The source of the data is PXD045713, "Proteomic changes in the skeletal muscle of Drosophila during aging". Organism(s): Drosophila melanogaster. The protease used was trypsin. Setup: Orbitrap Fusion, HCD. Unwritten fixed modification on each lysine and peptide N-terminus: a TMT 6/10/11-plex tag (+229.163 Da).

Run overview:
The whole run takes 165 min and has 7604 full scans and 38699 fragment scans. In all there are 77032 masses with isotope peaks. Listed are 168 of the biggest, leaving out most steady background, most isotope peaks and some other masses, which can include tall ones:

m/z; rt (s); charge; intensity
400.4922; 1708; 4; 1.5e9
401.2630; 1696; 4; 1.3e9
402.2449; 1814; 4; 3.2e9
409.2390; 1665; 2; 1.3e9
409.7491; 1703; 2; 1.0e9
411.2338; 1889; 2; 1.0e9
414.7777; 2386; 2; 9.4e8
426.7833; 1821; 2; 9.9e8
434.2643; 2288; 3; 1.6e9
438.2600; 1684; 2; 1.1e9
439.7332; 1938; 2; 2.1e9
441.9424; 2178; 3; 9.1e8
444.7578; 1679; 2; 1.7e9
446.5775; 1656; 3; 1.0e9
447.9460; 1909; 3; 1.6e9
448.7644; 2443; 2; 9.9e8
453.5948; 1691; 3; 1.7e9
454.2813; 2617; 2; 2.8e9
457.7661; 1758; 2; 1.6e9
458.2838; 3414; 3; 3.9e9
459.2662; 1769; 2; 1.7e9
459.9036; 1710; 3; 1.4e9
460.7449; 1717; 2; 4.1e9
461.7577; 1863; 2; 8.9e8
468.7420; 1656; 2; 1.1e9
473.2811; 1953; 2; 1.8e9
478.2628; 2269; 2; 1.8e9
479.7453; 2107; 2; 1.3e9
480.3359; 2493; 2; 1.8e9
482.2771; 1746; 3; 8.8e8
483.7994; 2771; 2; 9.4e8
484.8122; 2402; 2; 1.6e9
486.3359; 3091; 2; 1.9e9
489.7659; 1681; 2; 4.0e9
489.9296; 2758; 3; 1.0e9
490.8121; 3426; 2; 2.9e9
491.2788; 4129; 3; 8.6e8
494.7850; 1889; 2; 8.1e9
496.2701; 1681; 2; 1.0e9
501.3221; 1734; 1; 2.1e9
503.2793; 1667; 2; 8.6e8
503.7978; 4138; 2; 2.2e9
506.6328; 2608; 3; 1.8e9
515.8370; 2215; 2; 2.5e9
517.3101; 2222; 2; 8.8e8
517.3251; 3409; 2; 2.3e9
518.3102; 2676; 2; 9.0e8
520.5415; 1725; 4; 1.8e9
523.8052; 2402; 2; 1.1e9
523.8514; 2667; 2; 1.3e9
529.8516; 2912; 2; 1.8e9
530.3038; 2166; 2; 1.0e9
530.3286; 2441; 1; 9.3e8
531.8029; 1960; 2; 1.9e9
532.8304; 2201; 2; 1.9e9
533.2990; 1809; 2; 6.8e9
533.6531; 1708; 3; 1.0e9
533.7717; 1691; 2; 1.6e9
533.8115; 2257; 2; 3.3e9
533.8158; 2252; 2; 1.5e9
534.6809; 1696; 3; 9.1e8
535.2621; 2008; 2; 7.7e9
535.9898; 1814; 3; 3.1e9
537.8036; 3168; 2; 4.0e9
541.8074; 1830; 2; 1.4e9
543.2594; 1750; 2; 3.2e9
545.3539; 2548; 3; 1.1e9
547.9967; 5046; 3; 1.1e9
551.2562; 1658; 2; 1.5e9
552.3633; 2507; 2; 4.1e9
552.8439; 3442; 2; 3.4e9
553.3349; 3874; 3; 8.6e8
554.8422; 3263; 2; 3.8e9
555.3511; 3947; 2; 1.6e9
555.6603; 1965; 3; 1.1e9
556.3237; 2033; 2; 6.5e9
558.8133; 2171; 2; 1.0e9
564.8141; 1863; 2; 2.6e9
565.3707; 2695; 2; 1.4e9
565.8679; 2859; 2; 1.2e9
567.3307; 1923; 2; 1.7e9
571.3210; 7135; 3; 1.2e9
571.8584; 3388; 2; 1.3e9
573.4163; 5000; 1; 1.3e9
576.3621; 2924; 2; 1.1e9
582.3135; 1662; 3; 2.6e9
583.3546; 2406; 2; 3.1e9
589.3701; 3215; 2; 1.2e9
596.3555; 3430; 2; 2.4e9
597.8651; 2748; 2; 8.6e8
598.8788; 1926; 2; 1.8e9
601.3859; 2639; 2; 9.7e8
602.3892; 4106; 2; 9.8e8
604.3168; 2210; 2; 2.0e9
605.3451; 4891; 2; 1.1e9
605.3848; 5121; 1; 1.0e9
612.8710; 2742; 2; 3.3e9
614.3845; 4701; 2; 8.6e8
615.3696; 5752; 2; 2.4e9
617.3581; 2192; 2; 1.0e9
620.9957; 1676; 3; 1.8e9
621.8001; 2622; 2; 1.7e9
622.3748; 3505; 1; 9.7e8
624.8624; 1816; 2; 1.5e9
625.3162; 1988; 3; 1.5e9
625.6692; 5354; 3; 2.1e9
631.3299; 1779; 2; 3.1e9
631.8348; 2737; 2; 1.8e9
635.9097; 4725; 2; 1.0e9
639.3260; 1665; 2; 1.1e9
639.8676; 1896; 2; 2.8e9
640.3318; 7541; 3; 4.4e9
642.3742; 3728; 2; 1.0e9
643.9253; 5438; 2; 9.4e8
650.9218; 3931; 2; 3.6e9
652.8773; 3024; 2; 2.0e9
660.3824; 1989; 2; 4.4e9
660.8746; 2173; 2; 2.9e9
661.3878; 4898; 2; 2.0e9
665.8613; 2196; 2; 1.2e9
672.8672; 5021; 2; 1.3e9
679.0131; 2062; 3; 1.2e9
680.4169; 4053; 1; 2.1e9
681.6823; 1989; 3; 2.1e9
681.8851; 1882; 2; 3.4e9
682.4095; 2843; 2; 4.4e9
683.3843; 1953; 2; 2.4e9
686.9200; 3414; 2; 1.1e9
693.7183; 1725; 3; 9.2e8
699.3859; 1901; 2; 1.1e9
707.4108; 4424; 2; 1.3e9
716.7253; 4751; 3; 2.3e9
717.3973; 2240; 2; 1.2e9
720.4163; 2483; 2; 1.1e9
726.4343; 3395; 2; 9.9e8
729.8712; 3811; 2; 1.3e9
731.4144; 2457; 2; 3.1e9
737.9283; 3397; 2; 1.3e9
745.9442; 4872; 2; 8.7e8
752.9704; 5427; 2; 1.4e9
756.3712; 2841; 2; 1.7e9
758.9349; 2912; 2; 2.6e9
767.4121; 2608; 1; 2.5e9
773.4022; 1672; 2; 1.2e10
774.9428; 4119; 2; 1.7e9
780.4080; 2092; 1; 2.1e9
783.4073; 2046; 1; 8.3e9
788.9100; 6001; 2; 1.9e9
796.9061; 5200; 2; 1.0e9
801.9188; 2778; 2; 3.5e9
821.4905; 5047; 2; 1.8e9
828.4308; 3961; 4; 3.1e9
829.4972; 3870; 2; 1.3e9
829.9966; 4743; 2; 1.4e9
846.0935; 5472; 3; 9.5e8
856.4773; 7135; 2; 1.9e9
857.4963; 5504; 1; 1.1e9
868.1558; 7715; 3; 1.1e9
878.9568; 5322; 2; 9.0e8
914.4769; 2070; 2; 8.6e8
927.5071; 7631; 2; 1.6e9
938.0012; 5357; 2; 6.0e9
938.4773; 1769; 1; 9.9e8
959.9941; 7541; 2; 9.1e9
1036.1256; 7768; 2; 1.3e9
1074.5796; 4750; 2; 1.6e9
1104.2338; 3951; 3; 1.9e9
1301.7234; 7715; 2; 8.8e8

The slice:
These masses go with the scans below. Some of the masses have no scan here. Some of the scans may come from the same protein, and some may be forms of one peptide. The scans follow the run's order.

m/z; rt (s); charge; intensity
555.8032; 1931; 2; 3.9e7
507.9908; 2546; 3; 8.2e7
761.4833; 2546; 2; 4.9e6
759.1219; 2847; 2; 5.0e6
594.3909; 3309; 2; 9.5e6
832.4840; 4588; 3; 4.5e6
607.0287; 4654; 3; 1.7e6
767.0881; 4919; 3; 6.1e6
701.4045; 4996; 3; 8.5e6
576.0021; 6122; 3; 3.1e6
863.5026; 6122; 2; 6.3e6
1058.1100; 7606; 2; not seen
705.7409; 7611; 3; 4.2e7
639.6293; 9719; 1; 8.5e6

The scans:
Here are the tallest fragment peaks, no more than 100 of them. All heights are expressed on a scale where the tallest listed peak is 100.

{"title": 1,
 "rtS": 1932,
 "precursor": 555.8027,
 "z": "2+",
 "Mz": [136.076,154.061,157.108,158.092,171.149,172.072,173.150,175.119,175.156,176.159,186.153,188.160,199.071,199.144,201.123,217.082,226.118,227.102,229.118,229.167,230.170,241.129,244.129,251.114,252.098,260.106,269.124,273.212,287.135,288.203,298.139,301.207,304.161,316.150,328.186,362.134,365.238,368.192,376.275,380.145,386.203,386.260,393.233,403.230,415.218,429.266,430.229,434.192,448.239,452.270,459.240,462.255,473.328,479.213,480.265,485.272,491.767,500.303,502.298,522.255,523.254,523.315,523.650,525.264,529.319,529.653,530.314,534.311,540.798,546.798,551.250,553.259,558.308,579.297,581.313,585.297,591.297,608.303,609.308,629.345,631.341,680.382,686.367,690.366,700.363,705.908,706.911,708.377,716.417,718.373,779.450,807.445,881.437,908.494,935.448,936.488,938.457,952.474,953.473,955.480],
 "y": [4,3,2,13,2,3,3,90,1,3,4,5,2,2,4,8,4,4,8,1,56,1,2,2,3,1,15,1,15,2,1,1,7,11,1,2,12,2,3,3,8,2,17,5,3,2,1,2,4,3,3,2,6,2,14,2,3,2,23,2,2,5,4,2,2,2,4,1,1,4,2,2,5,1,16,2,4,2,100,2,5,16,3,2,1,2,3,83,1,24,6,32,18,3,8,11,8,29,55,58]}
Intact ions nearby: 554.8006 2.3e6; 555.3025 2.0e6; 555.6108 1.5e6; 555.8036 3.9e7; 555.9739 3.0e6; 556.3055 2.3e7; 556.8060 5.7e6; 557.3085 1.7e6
Top candidate: YSEVVER
Match confidence: 99%
From: COP9 signalosome complex subunit 8 (CSN8, Q7KTH8)
Peak identities:
* 136.076 = immonium Y
* 157.108 = y1-H2O
* 158.092 = y1-NH3
* 171.149 = internal VV-CO
* 175.119 = y1
* 199.071 = internal SE-H2O
* 199.144 = internal VV
* 201.123 = internal EV-CO
* 217.082 = internal SE
* 229.118 = internal EV
* 230.170 = cleaved tag
* 287.135 = y2-NH3
* 298.139 = internal SEV-H2O
* 304.161 = y2
* 316.150 = internal SEV
* 328.186 = internal EVV
* 365.238 = a1
* 386.203 = y3-NH3
* 393.233 = b1
* 403.230 = y3
* 415.218 = internal SEVV
* 452.270 = a2
* 462.255 = b2-H2O
* 480.265 = b2
* 485.272 = y4-NH3
* 502.298 = y4
* 546.798 = parent-H2O++
* 581.313 = a3
* 591.297 = b3-H2O
* 609.308 = b3
* 631.341 = y5
* 680.382 = a4
* 690.366 = b4-H2O
* 700.363 = y6-H2O
* 708.377 = b4
* 718.373 = y6
* 779.450 = a5
* 807.445 = b5
* 908.494 = a6
* 936.488 = b6

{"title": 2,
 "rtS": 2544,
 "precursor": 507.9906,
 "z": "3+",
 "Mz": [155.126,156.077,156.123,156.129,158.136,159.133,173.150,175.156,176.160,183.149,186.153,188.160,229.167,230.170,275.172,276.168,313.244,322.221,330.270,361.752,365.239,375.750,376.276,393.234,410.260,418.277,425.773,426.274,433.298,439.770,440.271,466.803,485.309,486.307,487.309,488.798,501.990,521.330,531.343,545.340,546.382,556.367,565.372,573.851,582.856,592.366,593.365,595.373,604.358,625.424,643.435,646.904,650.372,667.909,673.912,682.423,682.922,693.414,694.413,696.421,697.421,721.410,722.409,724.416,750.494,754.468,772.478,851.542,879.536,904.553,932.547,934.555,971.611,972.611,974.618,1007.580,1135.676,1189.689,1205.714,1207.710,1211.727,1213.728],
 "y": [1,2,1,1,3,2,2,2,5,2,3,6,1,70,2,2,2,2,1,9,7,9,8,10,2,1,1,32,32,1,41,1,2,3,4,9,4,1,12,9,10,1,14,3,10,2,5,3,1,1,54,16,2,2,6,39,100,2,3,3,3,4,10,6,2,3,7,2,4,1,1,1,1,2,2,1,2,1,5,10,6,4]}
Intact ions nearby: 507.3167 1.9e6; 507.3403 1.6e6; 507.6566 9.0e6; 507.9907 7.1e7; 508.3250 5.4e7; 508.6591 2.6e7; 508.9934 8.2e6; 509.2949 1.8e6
Top candidate: YKEPLGK
Match confidence: 99%
From: aldehyde dehydrogenase (NAD(+)) (Aldh7A1, Q8SXQ1)
Peak identities:
* 230.170 = cleaved tag
* 322.221 = y4++
* 365.239 = a1
* 375.750 = b2++
* 376.276 = y1
* 393.234 = b1
* 433.298 = y2
* 440.271 = b3++
* 488.798 = b4++
* 501.990 = parent-H2O+++
* 545.340 = b5++
* 546.382 = y3
* 556.367 = y6-H2O++
* 565.372 = y6++
* 573.851 = b6++
* 625.424 = y4-H2O
* 643.435 = y4
* 750.494 = b2
* 754.468 = y5-H2O
* 772.478 = y5
* 851.542 = a3
* 879.536 = b3

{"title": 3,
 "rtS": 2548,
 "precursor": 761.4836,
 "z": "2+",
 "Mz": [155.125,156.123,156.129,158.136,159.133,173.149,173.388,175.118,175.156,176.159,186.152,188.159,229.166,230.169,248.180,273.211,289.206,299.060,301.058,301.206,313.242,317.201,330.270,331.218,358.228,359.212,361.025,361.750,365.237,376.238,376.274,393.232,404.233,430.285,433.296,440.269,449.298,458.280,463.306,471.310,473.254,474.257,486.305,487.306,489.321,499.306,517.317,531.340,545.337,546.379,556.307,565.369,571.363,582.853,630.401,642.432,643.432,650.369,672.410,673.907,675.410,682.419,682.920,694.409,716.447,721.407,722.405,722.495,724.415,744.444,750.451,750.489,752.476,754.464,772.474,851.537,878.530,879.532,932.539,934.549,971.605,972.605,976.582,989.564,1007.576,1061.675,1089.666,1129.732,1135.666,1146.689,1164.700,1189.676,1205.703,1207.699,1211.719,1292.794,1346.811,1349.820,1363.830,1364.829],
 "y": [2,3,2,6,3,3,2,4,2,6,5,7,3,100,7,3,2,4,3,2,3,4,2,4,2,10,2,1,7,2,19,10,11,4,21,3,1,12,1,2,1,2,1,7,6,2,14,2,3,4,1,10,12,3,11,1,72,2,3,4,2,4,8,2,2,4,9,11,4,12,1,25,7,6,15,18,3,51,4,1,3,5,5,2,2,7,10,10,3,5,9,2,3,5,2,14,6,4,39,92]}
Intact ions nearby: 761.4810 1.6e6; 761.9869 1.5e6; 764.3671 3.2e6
The same neutral mass as scan 2, at another charge and at about the same time. Recurring here: that scan's b3, b5++, y1, y2, y3, y4, y5 and y6++.
Top candidate: YKEPLGK
Match confidence: 99%
From: aldehyde dehydrogenase (NAD(+)) (Aldh7A1, Q8SXQ1)
Peak identities:
* 230.169 = cleaved tag
* 365.237 = a1
* 376.274 = y1
* 393.232 = b1
* 433.296 = y2
* 545.337 = b5++
* 546.379 = y3
* 565.369 = y6++
* 643.432 = y4
* 722.495 = a2
* 750.489 = b2
* 752.476 = parent-H2O++
* 754.464 = y5-H2O
* 772.474 = y5
* 851.537 = a3
* 879.532 = b3
* 976.582 = b4
* 1061.675 = a5
* 1089.666 = b5
* 1129.732 = y6
* 1146.689 = b6

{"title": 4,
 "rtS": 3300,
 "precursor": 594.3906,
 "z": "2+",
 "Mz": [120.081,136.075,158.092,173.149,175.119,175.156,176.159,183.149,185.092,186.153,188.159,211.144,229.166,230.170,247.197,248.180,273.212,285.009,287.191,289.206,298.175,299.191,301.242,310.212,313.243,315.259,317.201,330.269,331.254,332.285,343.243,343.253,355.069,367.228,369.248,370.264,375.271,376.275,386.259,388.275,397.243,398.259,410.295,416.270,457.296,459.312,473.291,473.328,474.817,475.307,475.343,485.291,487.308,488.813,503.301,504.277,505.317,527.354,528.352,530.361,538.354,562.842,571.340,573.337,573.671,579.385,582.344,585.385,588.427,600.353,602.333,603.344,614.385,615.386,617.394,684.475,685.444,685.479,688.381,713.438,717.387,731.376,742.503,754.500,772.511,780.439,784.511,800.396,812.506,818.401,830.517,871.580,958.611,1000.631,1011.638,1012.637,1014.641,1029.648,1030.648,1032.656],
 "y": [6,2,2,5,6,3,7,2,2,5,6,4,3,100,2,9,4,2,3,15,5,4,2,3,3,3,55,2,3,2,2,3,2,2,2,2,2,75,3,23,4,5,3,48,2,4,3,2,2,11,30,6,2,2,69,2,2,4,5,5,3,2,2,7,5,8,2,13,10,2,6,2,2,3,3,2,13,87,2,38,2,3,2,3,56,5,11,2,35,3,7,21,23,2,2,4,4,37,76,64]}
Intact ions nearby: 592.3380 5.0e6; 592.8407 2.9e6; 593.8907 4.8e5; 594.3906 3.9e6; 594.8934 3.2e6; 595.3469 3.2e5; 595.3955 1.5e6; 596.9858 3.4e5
Top candidate: SVSPLVK
Match confidence: 99%
From: CIN85 and CD2AP related, isoform J (cindr, A0A0B4KI34)
Peak identities:
* 183.149 = internal PL-CO
* 185.092 = internal SP
* 211.144 = internal PL
* 230.170 = cleaved tag
* 289.206 = a1
* 298.175 = internal SPL
* 310.212 = internal PLV
* 317.201 = b1
* 343.243 = y4++
* 376.275 = y1
* 388.275 = a2
* 397.243 = internal VSPL
* 398.259 = b2-H2O
* 416.270 = b2
* 475.307 = a3
* 475.343 = y2
* 485.291 = b3-H2O
* 503.301 = b3
* 582.344 = b4-H2O
* 585.385 = parent-H2O++
* 588.427 = y3
* 600.353 = b4
* 685.444 = a5
* 685.479 = y4
* 713.438 = b5
* 754.500 = y5-H2O
* 772.511 = y5
* 784.511 = a6
* 812.506 = b6
* 871.580 = y6

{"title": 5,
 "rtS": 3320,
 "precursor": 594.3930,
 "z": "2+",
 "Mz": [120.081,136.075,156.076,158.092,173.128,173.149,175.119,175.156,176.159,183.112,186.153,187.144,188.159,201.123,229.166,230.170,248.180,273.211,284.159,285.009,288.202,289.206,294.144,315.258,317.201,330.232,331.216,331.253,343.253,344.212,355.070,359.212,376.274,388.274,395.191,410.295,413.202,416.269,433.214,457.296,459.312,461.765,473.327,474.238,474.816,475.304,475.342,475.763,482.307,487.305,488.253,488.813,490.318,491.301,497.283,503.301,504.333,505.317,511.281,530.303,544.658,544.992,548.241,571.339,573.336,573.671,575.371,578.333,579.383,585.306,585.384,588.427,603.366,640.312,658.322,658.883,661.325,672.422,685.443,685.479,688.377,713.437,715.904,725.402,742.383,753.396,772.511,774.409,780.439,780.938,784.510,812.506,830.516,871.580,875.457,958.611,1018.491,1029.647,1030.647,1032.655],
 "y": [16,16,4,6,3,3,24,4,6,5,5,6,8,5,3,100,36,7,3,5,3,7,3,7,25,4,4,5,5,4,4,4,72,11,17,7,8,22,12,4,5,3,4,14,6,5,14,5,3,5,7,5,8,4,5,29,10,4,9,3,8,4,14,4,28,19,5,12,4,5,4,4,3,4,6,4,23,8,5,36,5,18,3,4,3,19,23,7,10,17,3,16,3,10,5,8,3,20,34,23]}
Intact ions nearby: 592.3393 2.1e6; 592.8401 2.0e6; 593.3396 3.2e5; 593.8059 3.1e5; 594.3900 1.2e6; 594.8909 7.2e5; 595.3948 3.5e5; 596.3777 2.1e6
The same precursor as scan 4 and at about the same time. The peaks in common include scan 4's b5, b6, y1, y2, y3, y4, y5 and y6.
Top candidate: SVSPLVK
Match confidence: 99%
From: CIN85 and CD2AP related, isoform J (cindr, A0A0B4KI34)
Peak identities:
* 230.170 = cleaved tag
* 284.159 = internal VSP
* 289.206 = a1
* 317.201 = b1
* 376.274 = y1
* 388.274 = a2
* 416.269 = b2
* 475.304 = a3
* 475.342 = y2
* 503.301 = b3
* 585.384 = parent-H2O++
* 588.427 = y3
* 685.443 = a5
* 685.479 = y4
* 713.437 = b5
* 772.511 = y5
* 784.510 = a6
* 812.506 = b6
* 871.580 = y6

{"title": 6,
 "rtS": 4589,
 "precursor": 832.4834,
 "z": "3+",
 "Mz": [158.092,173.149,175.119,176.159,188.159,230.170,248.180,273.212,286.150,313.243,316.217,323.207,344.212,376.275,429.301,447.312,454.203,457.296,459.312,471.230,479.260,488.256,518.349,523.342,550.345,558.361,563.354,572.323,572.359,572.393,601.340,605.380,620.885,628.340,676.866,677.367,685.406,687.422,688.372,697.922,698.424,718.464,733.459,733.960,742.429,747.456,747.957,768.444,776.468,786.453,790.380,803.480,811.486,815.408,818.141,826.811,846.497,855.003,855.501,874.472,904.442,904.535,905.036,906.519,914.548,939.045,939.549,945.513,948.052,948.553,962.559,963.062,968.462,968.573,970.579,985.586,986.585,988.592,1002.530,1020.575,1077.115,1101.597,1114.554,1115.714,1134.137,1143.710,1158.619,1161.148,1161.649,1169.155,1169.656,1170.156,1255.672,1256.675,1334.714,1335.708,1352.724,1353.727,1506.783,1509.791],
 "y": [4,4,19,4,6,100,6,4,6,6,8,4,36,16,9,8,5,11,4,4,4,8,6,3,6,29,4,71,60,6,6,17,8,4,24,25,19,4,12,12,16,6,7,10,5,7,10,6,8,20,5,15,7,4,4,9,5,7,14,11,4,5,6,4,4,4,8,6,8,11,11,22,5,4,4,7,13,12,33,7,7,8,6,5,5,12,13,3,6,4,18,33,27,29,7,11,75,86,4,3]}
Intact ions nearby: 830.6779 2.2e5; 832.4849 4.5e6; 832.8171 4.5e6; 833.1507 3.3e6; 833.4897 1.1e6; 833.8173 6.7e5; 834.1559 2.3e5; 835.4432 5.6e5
Top candidate: NLDLTKPPGVGASVSIGQQR
Match confidence: 99%
From: CIN85 and CD2AP related, isoform J (cindr, A0A0B4KI34)
Peak identities:
* 158.092 = y1-NH3
* 175.119 = y1
* 230.170 = cleaved tag
* 286.150 = y2-NH3
* 316.217 = a1
* 344.212 = b1
* 429.301 = a2
* 457.296 = b2
* 459.312 = internal TK
* 471.230 = y4-NH3
* 479.260 = internal PPGVGA
* 488.256 = y4
* 563.354 = b6-H2O++
* 572.323 = b3
* 572.359 = b6++
* 572.393 = internal LTK
* 601.340 = y5
* 620.885 = b7++
* 628.340 = y13++
* 676.866 = y14++
* 677.367 = y14++ isotope
* 685.406 = b4
* 687.422 = internal DLTK
* 688.372 = y6
* 697.922 = b9++
* 698.424 = b9++ isotope
* 747.456 = b10++
* 747.957 = b10++ isotope
* 768.444 = b5-H2O
* 786.453 = b5
* 811.486 = b12++
* 826.811 = parent-NH3+++
* 855.003 = b13++
* 855.501 = y15++
* 874.472 = y8
* 904.535 = b14++
* 905.036 = b14++ isotope
* 939.045 = b15-H2O++
* 939.549 = b15-H2O++ isotope
* 945.513 = y9
* 948.052 = b15++
* 948.553 = b15++ isotope
* 962.559 = y17++
* 963.062 = y17++ isotope
* 1002.530 = y10
* 1101.597 = y11
* 1115.714 = a6
* 1143.710 = b6
* 1158.619 = y12
* 1255.672 = y13
* 1256.675 = y13 isotope
* 1334.714 = y14-H2O
* 1335.708 = y14-NH3
* 1352.724 = y14
* 1353.727 = y14 isotope

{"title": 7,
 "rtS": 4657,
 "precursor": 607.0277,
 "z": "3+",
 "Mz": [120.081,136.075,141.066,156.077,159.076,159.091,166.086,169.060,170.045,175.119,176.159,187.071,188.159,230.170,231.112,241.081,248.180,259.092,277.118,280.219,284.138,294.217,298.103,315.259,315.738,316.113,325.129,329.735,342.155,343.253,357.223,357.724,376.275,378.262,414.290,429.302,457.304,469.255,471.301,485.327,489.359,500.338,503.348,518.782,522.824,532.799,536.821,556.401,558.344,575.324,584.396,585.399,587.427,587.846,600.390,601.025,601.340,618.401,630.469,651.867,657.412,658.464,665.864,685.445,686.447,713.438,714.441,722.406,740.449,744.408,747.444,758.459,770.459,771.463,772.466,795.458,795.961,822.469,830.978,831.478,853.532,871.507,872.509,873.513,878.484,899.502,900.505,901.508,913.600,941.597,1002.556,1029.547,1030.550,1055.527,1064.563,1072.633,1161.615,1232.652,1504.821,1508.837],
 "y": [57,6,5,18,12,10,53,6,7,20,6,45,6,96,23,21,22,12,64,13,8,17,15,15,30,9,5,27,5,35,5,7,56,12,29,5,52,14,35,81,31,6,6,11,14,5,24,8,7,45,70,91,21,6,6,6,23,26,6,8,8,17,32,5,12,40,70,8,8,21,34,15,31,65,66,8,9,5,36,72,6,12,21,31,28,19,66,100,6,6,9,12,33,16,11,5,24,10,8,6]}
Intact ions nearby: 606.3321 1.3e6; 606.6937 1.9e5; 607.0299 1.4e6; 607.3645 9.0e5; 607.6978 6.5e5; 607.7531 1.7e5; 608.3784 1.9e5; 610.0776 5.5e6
Top candidate: KAPWMEELK
Match confidence: 99%
From: CIN85 and CD2AP related, isoform J (cindr, A0A0B4KI34)
Peak identities:
* 159.091 = immonium W
* 230.170 = cleaved tag
* 294.217 = b1++
* 329.735 = b2++
* 376.275 = y1
* 378.262 = b3++
* 471.301 = b4++
* 489.359 = y2
* 536.821 = b5++
* 587.427 = b1
* 600.390 = y3-H2O
* 601.025 = parent-H2O+++
* 601.340 = b6++
* 618.401 = y3
* 630.469 = a2
* 658.464 = b2
* 665.864 = b7++
* 722.406 = b8++
* 747.444 = y4
* 878.484 = y5
* 913.600 = a4
* 941.597 = b4
* 1064.563 = y6
* 1072.633 = b5
* 1161.615 = y7
* 1232.652 = y8

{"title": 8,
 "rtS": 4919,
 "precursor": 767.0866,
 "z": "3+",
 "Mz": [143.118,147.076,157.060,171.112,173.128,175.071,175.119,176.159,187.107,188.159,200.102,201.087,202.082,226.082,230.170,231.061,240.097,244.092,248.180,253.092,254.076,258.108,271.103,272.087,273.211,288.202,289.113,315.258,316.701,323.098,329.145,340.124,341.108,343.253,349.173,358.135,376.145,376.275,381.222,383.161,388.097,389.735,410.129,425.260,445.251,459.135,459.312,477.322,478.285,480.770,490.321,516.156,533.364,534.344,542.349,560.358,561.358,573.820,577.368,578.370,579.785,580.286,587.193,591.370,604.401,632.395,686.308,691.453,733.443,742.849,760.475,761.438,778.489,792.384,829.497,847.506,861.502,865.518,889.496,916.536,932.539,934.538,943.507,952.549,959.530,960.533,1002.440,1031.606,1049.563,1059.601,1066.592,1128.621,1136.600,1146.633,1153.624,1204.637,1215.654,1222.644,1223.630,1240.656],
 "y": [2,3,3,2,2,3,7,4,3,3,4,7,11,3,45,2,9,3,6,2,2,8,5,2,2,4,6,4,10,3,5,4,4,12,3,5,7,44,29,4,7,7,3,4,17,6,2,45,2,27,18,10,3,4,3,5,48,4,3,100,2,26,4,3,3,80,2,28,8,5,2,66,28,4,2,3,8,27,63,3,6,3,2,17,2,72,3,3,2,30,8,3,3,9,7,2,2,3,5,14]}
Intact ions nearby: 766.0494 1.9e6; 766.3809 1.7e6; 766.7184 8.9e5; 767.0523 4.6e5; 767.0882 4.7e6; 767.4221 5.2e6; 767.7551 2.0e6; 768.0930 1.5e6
Top candidate: LFAAEQAVSSNSSSITTK
Match confidence: 99%
From: CIN85 and CD2AP related, isoform J (cindr, A0A0B4KI34)
Peak identities:
* 143.118 = internal AV-CO
* 147.076 = internal SS-CO
* 157.060 = internal SS-H2O
* 171.112 = internal AV
* 175.071 = internal SS
* 187.107 = internal VS
* 200.102 = internal QA
* 201.087 = internal AE
* 202.082 = internal SN
* 230.170 = cleaved tag
* 240.097 = internal EQ-H2O
* 258.108 = internal EQ
* 271.103 = internal SSN-H2O
* 289.113 = internal SSN
* 315.258 = a1
* 329.145 = internal AEQ
* 343.253 = b1
* 376.145 = internal SSNS
* 376.275 = y1
* 459.312 = y2-H2O
* 477.322 = y2
* 490.321 = b2
* 533.364 = a3
* 560.358 = y3-H2O
* 561.358 = b3
* 578.370 = y3
* 604.401 = a4
* 632.395 = b4
* 691.453 = y4
* 733.443 = a5
* 760.475 = y5-H2O
* 761.438 = b5
* 778.489 = y5
* 847.506 = y6-H2O
* 861.502 = a6
* 865.518 = y6
* 889.496 = b6
* 932.539 = a7
* 934.538 = y7-H2O
* 943.507 = b7-NH3
* 952.549 = y7
* 960.533 = b7
* 1031.606 = a8
* 1049.563 = y8-NH3
* 1059.601 = b8
* 1066.592 = y8
* 1128.621 = b9-H2O
* 1136.600 = y9-NH3
* 1146.633 = b9
* 1153.624 = y9
* 1215.654 = b10-H2O
* 1222.644 = y10-H2O
* 1223.630 = y10-NH3
* 1240.656 = y10

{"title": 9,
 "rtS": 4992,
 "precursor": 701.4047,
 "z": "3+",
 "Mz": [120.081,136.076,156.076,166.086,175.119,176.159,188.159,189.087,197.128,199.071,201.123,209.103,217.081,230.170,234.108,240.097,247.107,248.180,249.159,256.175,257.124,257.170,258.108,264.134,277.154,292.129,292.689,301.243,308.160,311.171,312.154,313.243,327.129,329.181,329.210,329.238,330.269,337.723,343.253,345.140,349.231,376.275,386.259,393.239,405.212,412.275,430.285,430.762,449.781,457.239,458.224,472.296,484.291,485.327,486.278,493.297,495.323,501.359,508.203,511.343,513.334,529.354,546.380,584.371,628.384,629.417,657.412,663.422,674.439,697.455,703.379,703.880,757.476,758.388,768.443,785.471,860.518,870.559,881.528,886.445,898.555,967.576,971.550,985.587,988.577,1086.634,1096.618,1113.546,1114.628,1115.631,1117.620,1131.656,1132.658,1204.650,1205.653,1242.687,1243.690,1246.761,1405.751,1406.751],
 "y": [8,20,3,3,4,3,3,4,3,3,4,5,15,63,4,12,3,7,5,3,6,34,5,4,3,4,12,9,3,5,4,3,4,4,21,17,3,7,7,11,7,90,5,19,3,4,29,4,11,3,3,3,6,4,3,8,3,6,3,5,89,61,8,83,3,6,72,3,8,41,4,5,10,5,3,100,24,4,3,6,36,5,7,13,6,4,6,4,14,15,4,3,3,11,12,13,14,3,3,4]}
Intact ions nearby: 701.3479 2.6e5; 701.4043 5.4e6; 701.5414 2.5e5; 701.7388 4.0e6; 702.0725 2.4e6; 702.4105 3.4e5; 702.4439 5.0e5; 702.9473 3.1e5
Top candidate: VTVQQISEQYLAHK
Match confidence: 99%
From: NuA4 complex subunit EAF3 homolog (MRG15, Q9Y0I1)
Peak identities:
* 136.076 = immonium Y
* 189.087 = internal SE-CO
* 199.071 = internal SE-H2O
* 201.123 = internal TV
* 209.103 = internal AH
* 217.081 = internal SE
* 230.170 = cleaved tag
* 240.097 = internal EQ-H2O
* 249.159 = internal YL-CO
* 257.124 = internal QQ
* 257.170 = y2++
* 258.108 = internal EQ
* 264.134 = internal QY-CO
* 277.154 = internal YL
* 292.129 = internal QY
* 292.689 = y3++
* 301.243 = a1
* 311.171 = internal TVQ-H2O
* 327.129 = internal SEQ-H2O
* 329.181 = internal TVQ
* 329.238 = b1
* 345.140 = internal SEQ
* 349.231 = y4++
* 376.275 = y1
* 405.212 = internal QYL
* 412.275 = b2-H2O
* 430.285 = b2
* 430.762 = y5++
* 457.239 = internal TVQQ
* 458.224 = internal QISE
* 486.278 = y6-NH3++
* 495.323 = y2-H2O
* 501.359 = a3
* 508.203 = internal SEQY
* 511.343 = b3-H2O
* 513.334 = y2
* 529.354 = b3
* 584.371 = y3
* 629.417 = a4
* 657.412 = b4
* 697.455 = y4
* 757.476 = a5
* 768.443 = b5-NH3
* 785.471 = b5
* 860.518 = y5
* 870.559 = a6
* 881.528 = b6-NH3
* 898.555 = b6
* 967.576 = b7-H2O
* 971.550 = y6-NH3
* 985.587 = b7
* 988.577 = y6
* 1086.634 = a8
* 1096.618 = b8-H2O
* 1114.628 = b8
* 1115.631 = b8 isotope
* 1117.620 = y7
* 1204.650 = y8
* 1205.653 = y8 isotope
* 1242.687 = b9
* 1243.690 = b9 isotope
* 1405.751 = b10
* 1406.751 = b10 isotope

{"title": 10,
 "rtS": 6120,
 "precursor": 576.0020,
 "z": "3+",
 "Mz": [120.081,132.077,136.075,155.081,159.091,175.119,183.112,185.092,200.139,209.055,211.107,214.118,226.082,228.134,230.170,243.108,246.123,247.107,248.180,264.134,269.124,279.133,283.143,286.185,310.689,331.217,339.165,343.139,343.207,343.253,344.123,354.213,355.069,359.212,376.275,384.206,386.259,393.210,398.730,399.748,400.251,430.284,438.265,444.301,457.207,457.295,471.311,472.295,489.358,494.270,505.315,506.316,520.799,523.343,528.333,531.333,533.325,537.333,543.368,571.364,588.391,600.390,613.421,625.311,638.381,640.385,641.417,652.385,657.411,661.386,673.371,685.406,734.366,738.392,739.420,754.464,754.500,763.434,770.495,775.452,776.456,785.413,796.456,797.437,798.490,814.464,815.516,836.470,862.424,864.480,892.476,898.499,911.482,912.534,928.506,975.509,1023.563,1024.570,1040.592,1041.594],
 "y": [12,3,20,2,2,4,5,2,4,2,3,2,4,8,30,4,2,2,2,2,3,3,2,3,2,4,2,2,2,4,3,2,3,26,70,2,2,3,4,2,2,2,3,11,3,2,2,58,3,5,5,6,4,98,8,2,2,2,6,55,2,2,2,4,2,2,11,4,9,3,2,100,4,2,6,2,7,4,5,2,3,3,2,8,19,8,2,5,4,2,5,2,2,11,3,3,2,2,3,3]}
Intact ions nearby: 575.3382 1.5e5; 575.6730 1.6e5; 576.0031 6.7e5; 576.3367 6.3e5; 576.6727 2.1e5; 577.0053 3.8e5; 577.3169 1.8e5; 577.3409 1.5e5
Top candidate: EIVNLNQYFK
Match confidence: 99%
From: TBC1 domain family member 23 (TBC1D23, Q9VPW9)
Peak identities:
* 120.081 = immonium F
* 136.075 = immonium Y
* 200.139 = internal NL-CO
* 214.118 = internal VN
* 228.134 = internal NL
* 230.170 = cleaved tag
* 243.108 = internal NQ
* 331.217 = a1
* 359.212 = b1
* 376.275 = y1
* 444.301 = a2
* 472.295 = b2
* 506.316 = y2-NH3
* 523.343 = y2
* 543.368 = a3
* 571.364 = b3
* 657.411 = a4
* 685.406 = b4
* 770.495 = a5
* 796.456 = y4-H2O
* 797.437 = y4-NH3
* 798.490 = b5
* 814.464 = y4
* 911.482 = y5-NH3
* 912.534 = b6
* 928.506 = y5
* 1023.563 = b7-NH3
* 1024.570 = y6-NH3
* 1040.592 = b7
* 1041.594 = y6

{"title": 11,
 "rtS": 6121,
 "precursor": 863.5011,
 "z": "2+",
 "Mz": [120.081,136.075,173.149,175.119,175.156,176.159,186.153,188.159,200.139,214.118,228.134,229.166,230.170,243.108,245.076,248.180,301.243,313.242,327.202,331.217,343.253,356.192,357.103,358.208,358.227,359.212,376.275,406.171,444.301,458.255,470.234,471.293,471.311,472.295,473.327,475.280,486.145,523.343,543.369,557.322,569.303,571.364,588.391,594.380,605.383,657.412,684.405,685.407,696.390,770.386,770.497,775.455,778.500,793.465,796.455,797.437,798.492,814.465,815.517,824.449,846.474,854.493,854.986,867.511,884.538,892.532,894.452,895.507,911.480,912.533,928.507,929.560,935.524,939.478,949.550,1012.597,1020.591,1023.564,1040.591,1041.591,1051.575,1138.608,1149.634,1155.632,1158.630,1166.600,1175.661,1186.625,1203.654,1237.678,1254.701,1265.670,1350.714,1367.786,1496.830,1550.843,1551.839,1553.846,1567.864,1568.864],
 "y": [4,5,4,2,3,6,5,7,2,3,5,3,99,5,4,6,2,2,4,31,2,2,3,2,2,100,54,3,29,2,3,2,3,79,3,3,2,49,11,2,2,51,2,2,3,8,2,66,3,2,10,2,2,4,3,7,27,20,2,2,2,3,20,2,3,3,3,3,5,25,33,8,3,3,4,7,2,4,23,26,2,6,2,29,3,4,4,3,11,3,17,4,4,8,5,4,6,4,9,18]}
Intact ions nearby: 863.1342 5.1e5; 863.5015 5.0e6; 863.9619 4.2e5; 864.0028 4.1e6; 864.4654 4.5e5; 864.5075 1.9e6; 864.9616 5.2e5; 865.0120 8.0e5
The same neutral mass as scan 10, in a different charge state and at about the same time. Recurring here: that scan's b5, b6, b7, y1, y2, y4, y5 and y6.
Top candidate: EIVNLNQYFK
Match confidence: 99%
From: TBC1 domain family member 23 (TBC1D23, Q9VPW9)
Peak identities:
* 120.081 = immonium F
* 136.075 = immonium Y
* 200.139 = internal NL-CO
* 214.118 = internal VN
* 228.134 = internal NL
* 230.170 = cleaved tag
* 243.108 = internal NQ
* 327.202 = internal IVN
* 331.217 = a1
* 356.192 = internal LNQ
* 359.212 = b1
* 376.275 = y1
* 406.171 = internal NQY
* 444.301 = a2
* 470.234 = internal NLNQ
* 472.295 = b2
* 523.343 = y2
* 543.369 = a3
* 571.364 = b3
* 657.412 = a4
* 685.407 = b4
* 770.497 = a5
* 796.455 = y4-H2O
* 797.437 = y4-NH3
* 798.492 = b5
* 814.465 = y4
* 854.493 = parent-H2O++
* 854.986 = parent-NH3++
* 884.538 = a6
* 895.507 = b6-NH3
* 911.480 = y5-NH3
* 912.533 = b6
* 928.507 = y5
* 1012.597 = a7
* 1023.564 = b7-NH3
* 1040.591 = b7
* 1041.591 = y6
* 1138.608 = y7-NH3
* 1155.632 = y7
* 1175.661 = a8
* 1186.625 = b8-NH3
* 1203.654 = b8
* 1237.678 = y8-NH3
* 1254.701 = y8
* 1350.714 = b9
* 1367.786 = y9

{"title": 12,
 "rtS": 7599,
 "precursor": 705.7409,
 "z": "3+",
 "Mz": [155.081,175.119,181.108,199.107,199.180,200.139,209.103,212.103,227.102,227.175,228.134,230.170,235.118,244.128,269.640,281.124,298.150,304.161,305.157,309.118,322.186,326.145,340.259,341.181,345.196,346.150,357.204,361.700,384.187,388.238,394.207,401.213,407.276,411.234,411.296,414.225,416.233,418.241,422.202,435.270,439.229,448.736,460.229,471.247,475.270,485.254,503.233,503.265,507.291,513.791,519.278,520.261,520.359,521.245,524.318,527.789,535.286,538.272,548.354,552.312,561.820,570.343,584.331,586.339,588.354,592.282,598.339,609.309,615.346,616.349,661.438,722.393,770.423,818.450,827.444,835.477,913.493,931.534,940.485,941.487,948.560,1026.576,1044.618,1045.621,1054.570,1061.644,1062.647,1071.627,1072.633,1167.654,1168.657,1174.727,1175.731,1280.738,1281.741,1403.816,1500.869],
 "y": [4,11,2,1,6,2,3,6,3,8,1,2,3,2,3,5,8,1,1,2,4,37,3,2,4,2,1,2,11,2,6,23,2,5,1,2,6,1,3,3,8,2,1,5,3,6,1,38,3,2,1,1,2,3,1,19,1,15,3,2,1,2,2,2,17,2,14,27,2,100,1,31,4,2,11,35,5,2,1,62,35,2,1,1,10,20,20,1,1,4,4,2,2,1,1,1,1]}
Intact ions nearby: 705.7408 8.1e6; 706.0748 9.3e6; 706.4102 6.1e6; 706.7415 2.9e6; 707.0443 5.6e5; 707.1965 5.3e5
Top candidate: DASIPGGNILLLIAHPER
Match confidence: 99%
From: Methionine-R-sulfoxide reductase B1 (SelR, Q8INK9)
Peak identities:
* 155.081 = internal PG
* 175.119 = y1
* 181.108 = internal AH-CO
* 199.107 = internal PE-CO
* 199.180 = internal IL-CO
* 200.139 = internal NI-CO
* 209.103 = internal AH
* 212.103 = internal PGG
* 227.102 = internal PE
* 227.175 = internal IL
* 228.134 = internal NI
* 230.170 = cleaved tag
* 235.118 = internal HP
* 269.640 = y4++
* 304.161 = y2
* 305.157 = y5++
* 322.186 = internal IAH
* 326.145 = internal PGGN
* 340.259 = internal ILL
* 345.196 = b1
* 361.700 = y6++
* 384.187 = y3-NH3
* 388.238 = a2
* 401.213 = y3
* 411.296 = internal LLIA
* 416.233 = b2
* 418.241 = y7++
* 435.270 = internal LIAH
* 439.229 = internal PGGNI
* 475.270 = a3
* 485.254 = b3-H2O
* 503.265 = b3
* 520.261 = y4-H2O
* 521.245 = y4-NH3
* 538.272 = y4
* 552.312 = internal PGGNIL
* 588.354 = a4
* 592.282 = y5-NH3
* 598.339 = b4-H2O
* 609.309 = y5
* 616.349 = b4
* 722.393 = y6
* 770.423 = b6
* 818.450 = y7-NH3
* 827.444 = b7
* 835.477 = y7
* 913.493 = a8
* 931.534 = y8-NH3
* 941.487 = b8
* 948.560 = y8
* 1026.576 = a9
* 1044.618 = y9-NH3
* 1045.621 = y9-NH3 isotope
* 1054.570 = b9
* 1061.644 = y9
* 1062.647 = y9 isotope
* 1167.654 = b10
* 1168.657 = b10 isotope
* 1174.727 = y10
* 1175.731 = y10 isotope
* 1280.738 = b11
* 1281.741 = b11 isotope

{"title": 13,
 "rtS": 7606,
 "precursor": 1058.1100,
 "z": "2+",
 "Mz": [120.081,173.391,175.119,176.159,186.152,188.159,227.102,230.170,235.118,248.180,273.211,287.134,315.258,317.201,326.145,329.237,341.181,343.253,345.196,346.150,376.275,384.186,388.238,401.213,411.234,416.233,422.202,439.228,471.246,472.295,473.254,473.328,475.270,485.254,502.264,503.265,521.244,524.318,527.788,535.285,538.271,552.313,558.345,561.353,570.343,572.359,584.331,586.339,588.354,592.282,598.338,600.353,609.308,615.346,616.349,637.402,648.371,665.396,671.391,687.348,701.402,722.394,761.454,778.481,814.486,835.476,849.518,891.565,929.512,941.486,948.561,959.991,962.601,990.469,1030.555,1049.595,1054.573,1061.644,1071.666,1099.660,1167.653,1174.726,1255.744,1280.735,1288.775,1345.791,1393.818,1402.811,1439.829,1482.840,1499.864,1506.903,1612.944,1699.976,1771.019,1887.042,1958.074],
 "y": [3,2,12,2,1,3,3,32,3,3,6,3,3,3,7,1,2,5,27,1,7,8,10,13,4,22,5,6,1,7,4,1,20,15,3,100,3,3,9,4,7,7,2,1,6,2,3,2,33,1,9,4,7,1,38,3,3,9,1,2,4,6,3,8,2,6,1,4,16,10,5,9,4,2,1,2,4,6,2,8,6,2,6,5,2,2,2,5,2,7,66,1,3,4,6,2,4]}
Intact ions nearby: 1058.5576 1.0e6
Same neutral mass as scan 12, at another charge and at about the same time. Recurring here: scan 12's y3, y4, y5, y6, y7, y8, y9 and y10.
Top candidate: DASIPGGNILLLIAHPER
Match confidence: 99%
From: Methionine-R-sulfoxide reductase B1 (SelR, Q8INK9)
Peak identities:
* 175.119 = y1
* 227.102 = internal PE
* 230.170 = cleaved tag
* 235.118 = internal HP
* 287.134 = y2-NH3
* 317.201 = a1
* 326.145 = internal PGGN
* 345.196 = b1
* 384.186 = y3-NH3
* 388.238 = a2
* 401.213 = y3
* 416.233 = b2
* 439.228 = internal PGGNI
* 475.270 = a3
* 485.254 = b3-H2O
* 503.265 = b3
* 521.244 = y4-NH3
* 538.271 = y4
* 552.313 = internal PGGNIL
* 588.354 = a4
* 592.282 = y5-NH3
* 598.338 = b4-H2O
* 609.308 = y5
* 616.349 = b4
* 722.394 = y6
* 835.476 = y7
* 941.486 = b8
* 948.561 = y8
* 1049.595 = parent-NH3++
* 1054.573 = b9
* 1061.644 = y9
* 1167.653 = b10
* 1174.726 = y10
* 1280.735 = b11
* 1288.775 = y11
* 1345.791 = y12
* 1393.818 = b12
* 1402.811 = y13
* 1482.840 = y14-NH3
* 1499.864 = y14
* 1506.903 = b13
* 1612.944 = y15
* 1699.976 = y16
* 1771.019 = y17

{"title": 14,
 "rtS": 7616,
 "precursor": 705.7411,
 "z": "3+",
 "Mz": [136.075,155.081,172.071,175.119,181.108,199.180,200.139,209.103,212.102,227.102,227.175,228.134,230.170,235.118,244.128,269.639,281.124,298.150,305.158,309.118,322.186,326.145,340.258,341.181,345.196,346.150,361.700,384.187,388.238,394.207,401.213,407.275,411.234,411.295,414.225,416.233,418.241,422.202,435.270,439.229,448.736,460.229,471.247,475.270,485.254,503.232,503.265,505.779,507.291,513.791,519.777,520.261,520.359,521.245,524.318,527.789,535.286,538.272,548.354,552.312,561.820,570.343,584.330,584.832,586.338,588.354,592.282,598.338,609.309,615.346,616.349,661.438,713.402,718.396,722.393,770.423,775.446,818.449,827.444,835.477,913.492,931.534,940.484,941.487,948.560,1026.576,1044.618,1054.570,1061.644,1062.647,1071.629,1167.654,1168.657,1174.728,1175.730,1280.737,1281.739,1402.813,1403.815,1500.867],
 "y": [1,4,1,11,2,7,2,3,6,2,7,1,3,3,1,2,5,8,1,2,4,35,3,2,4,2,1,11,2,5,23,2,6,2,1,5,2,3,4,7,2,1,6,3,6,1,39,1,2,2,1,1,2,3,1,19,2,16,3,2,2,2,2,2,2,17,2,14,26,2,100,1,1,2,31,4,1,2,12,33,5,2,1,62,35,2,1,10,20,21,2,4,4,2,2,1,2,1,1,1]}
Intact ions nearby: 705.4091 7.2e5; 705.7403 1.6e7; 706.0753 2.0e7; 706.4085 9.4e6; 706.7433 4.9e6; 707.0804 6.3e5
The same precursor as scan 12 and at about the same time. Recurring here: scan 12's y5++, y6, y6++, y7, y7++, y8, y9 and y10.
Top candidate: DASIPGGNILLLIAHPER
Match confidence: 99%
From: Methionine-R-sulfoxide reductase B1 (SelR, Q8INK9)
Peak identities:
* 155.081 = internal PG
* 172.071 = internal GN
* 175.119 = y1
* 181.108 = internal AH-CO
* 199.180 = internal IL-CO
* 200.139 = internal NI-CO
* 209.103 = internal AH
* 212.102 = internal PGG
* 227.102 = internal PE
* 227.175 = internal IL
* 228.134 = internal NI
* 230.170 = cleaved tag
* 235.118 = internal HP
* 269.639 = y4++
* 305.158 = y5++
* 322.186 = internal IAH
* 326.145 = internal PGGN
* 340.258 = internal ILL
* 345.196 = b1
* 361.700 = y6++
* 384.187 = y3-NH3
* 388.238 = a2
* 401.213 = y3
* 411.295 = internal LLIA
* 416.233 = b2
* 418.241 = y7++
* 435.270 = internal LIAH
* 439.229 = internal PGGNI
* 475.270 = a3
* 485.254 = b3-H2O
* 503.265 = b3
* 520.261 = y4-H2O
* 521.245 = y4-NH3
* 538.272 = y4
* 552.312 = internal PGGNIL
* 588.354 = a4
* 592.282 = y5-NH3
* 598.338 = b4-H2O
* 609.309 = y5
* 616.349 = b4
* 713.402 = b5
* 722.393 = y6
* 770.423 = b6
* 818.449 = y7-NH3
* 827.444 = b7
* 835.477 = y7
* 913.492 = a8
* 931.534 = y8-NH3
* 941.487 = b8
* 948.560 = y8
* 1026.576 = a9
* 1044.618 = y9-NH3
* 1054.570 = b9
* 1061.644 = y9
* 1062.647 = y9 isotope
* 1167.654 = b10
* 1168.657 = b10 isotope
* 1174.728 = y10
* 1175.730 = y10 isotope
* 1280.737 = b11
* 1281.739 = b11 isotope
* 1402.813 = y13
* 1403.815 = y13 isotope

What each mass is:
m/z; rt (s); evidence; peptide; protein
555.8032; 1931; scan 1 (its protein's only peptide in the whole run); YSEVVER; CSN8 (rests on one peptide)
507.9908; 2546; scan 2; YKEPLGK; Aldh7A1
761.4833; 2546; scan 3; YKEPLGK; Aldh7A1
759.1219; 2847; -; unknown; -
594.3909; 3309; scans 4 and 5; SVSPLVK; cindr
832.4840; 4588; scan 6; NLDLTKPPGVGASVSIGQQR; cindr
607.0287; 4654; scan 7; KAPWMEELK; cindr
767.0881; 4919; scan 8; LFAAEQAVSSNSSSITTK; cindr
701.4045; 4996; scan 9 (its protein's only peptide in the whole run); VTVQQISEQYLAHK; MRG15 (rests on one peptide)
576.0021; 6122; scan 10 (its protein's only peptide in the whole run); EIVNLNQYFK; TBC1D23 (rests on one peptide)
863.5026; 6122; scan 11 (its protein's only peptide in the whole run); EIVNLNQYFK; TBC1D23 (rests on one peptide)
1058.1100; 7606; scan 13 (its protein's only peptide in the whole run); DASIPGGNILLLIAHPER; SelR (rests on one peptide)
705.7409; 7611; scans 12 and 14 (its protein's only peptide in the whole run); DASIPGGNILLLIAHPER; SelR (rests on one peptide)
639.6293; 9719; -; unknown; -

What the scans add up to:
- Scans 4, 5, 6, 7 and 8: 4 peptides of CIN85 and CD2AP related, isoform J (cindr, A0A0B4KI34). These scans cover residues 497-516, 734-742, 769-786 and 854-860 of its 941 residues.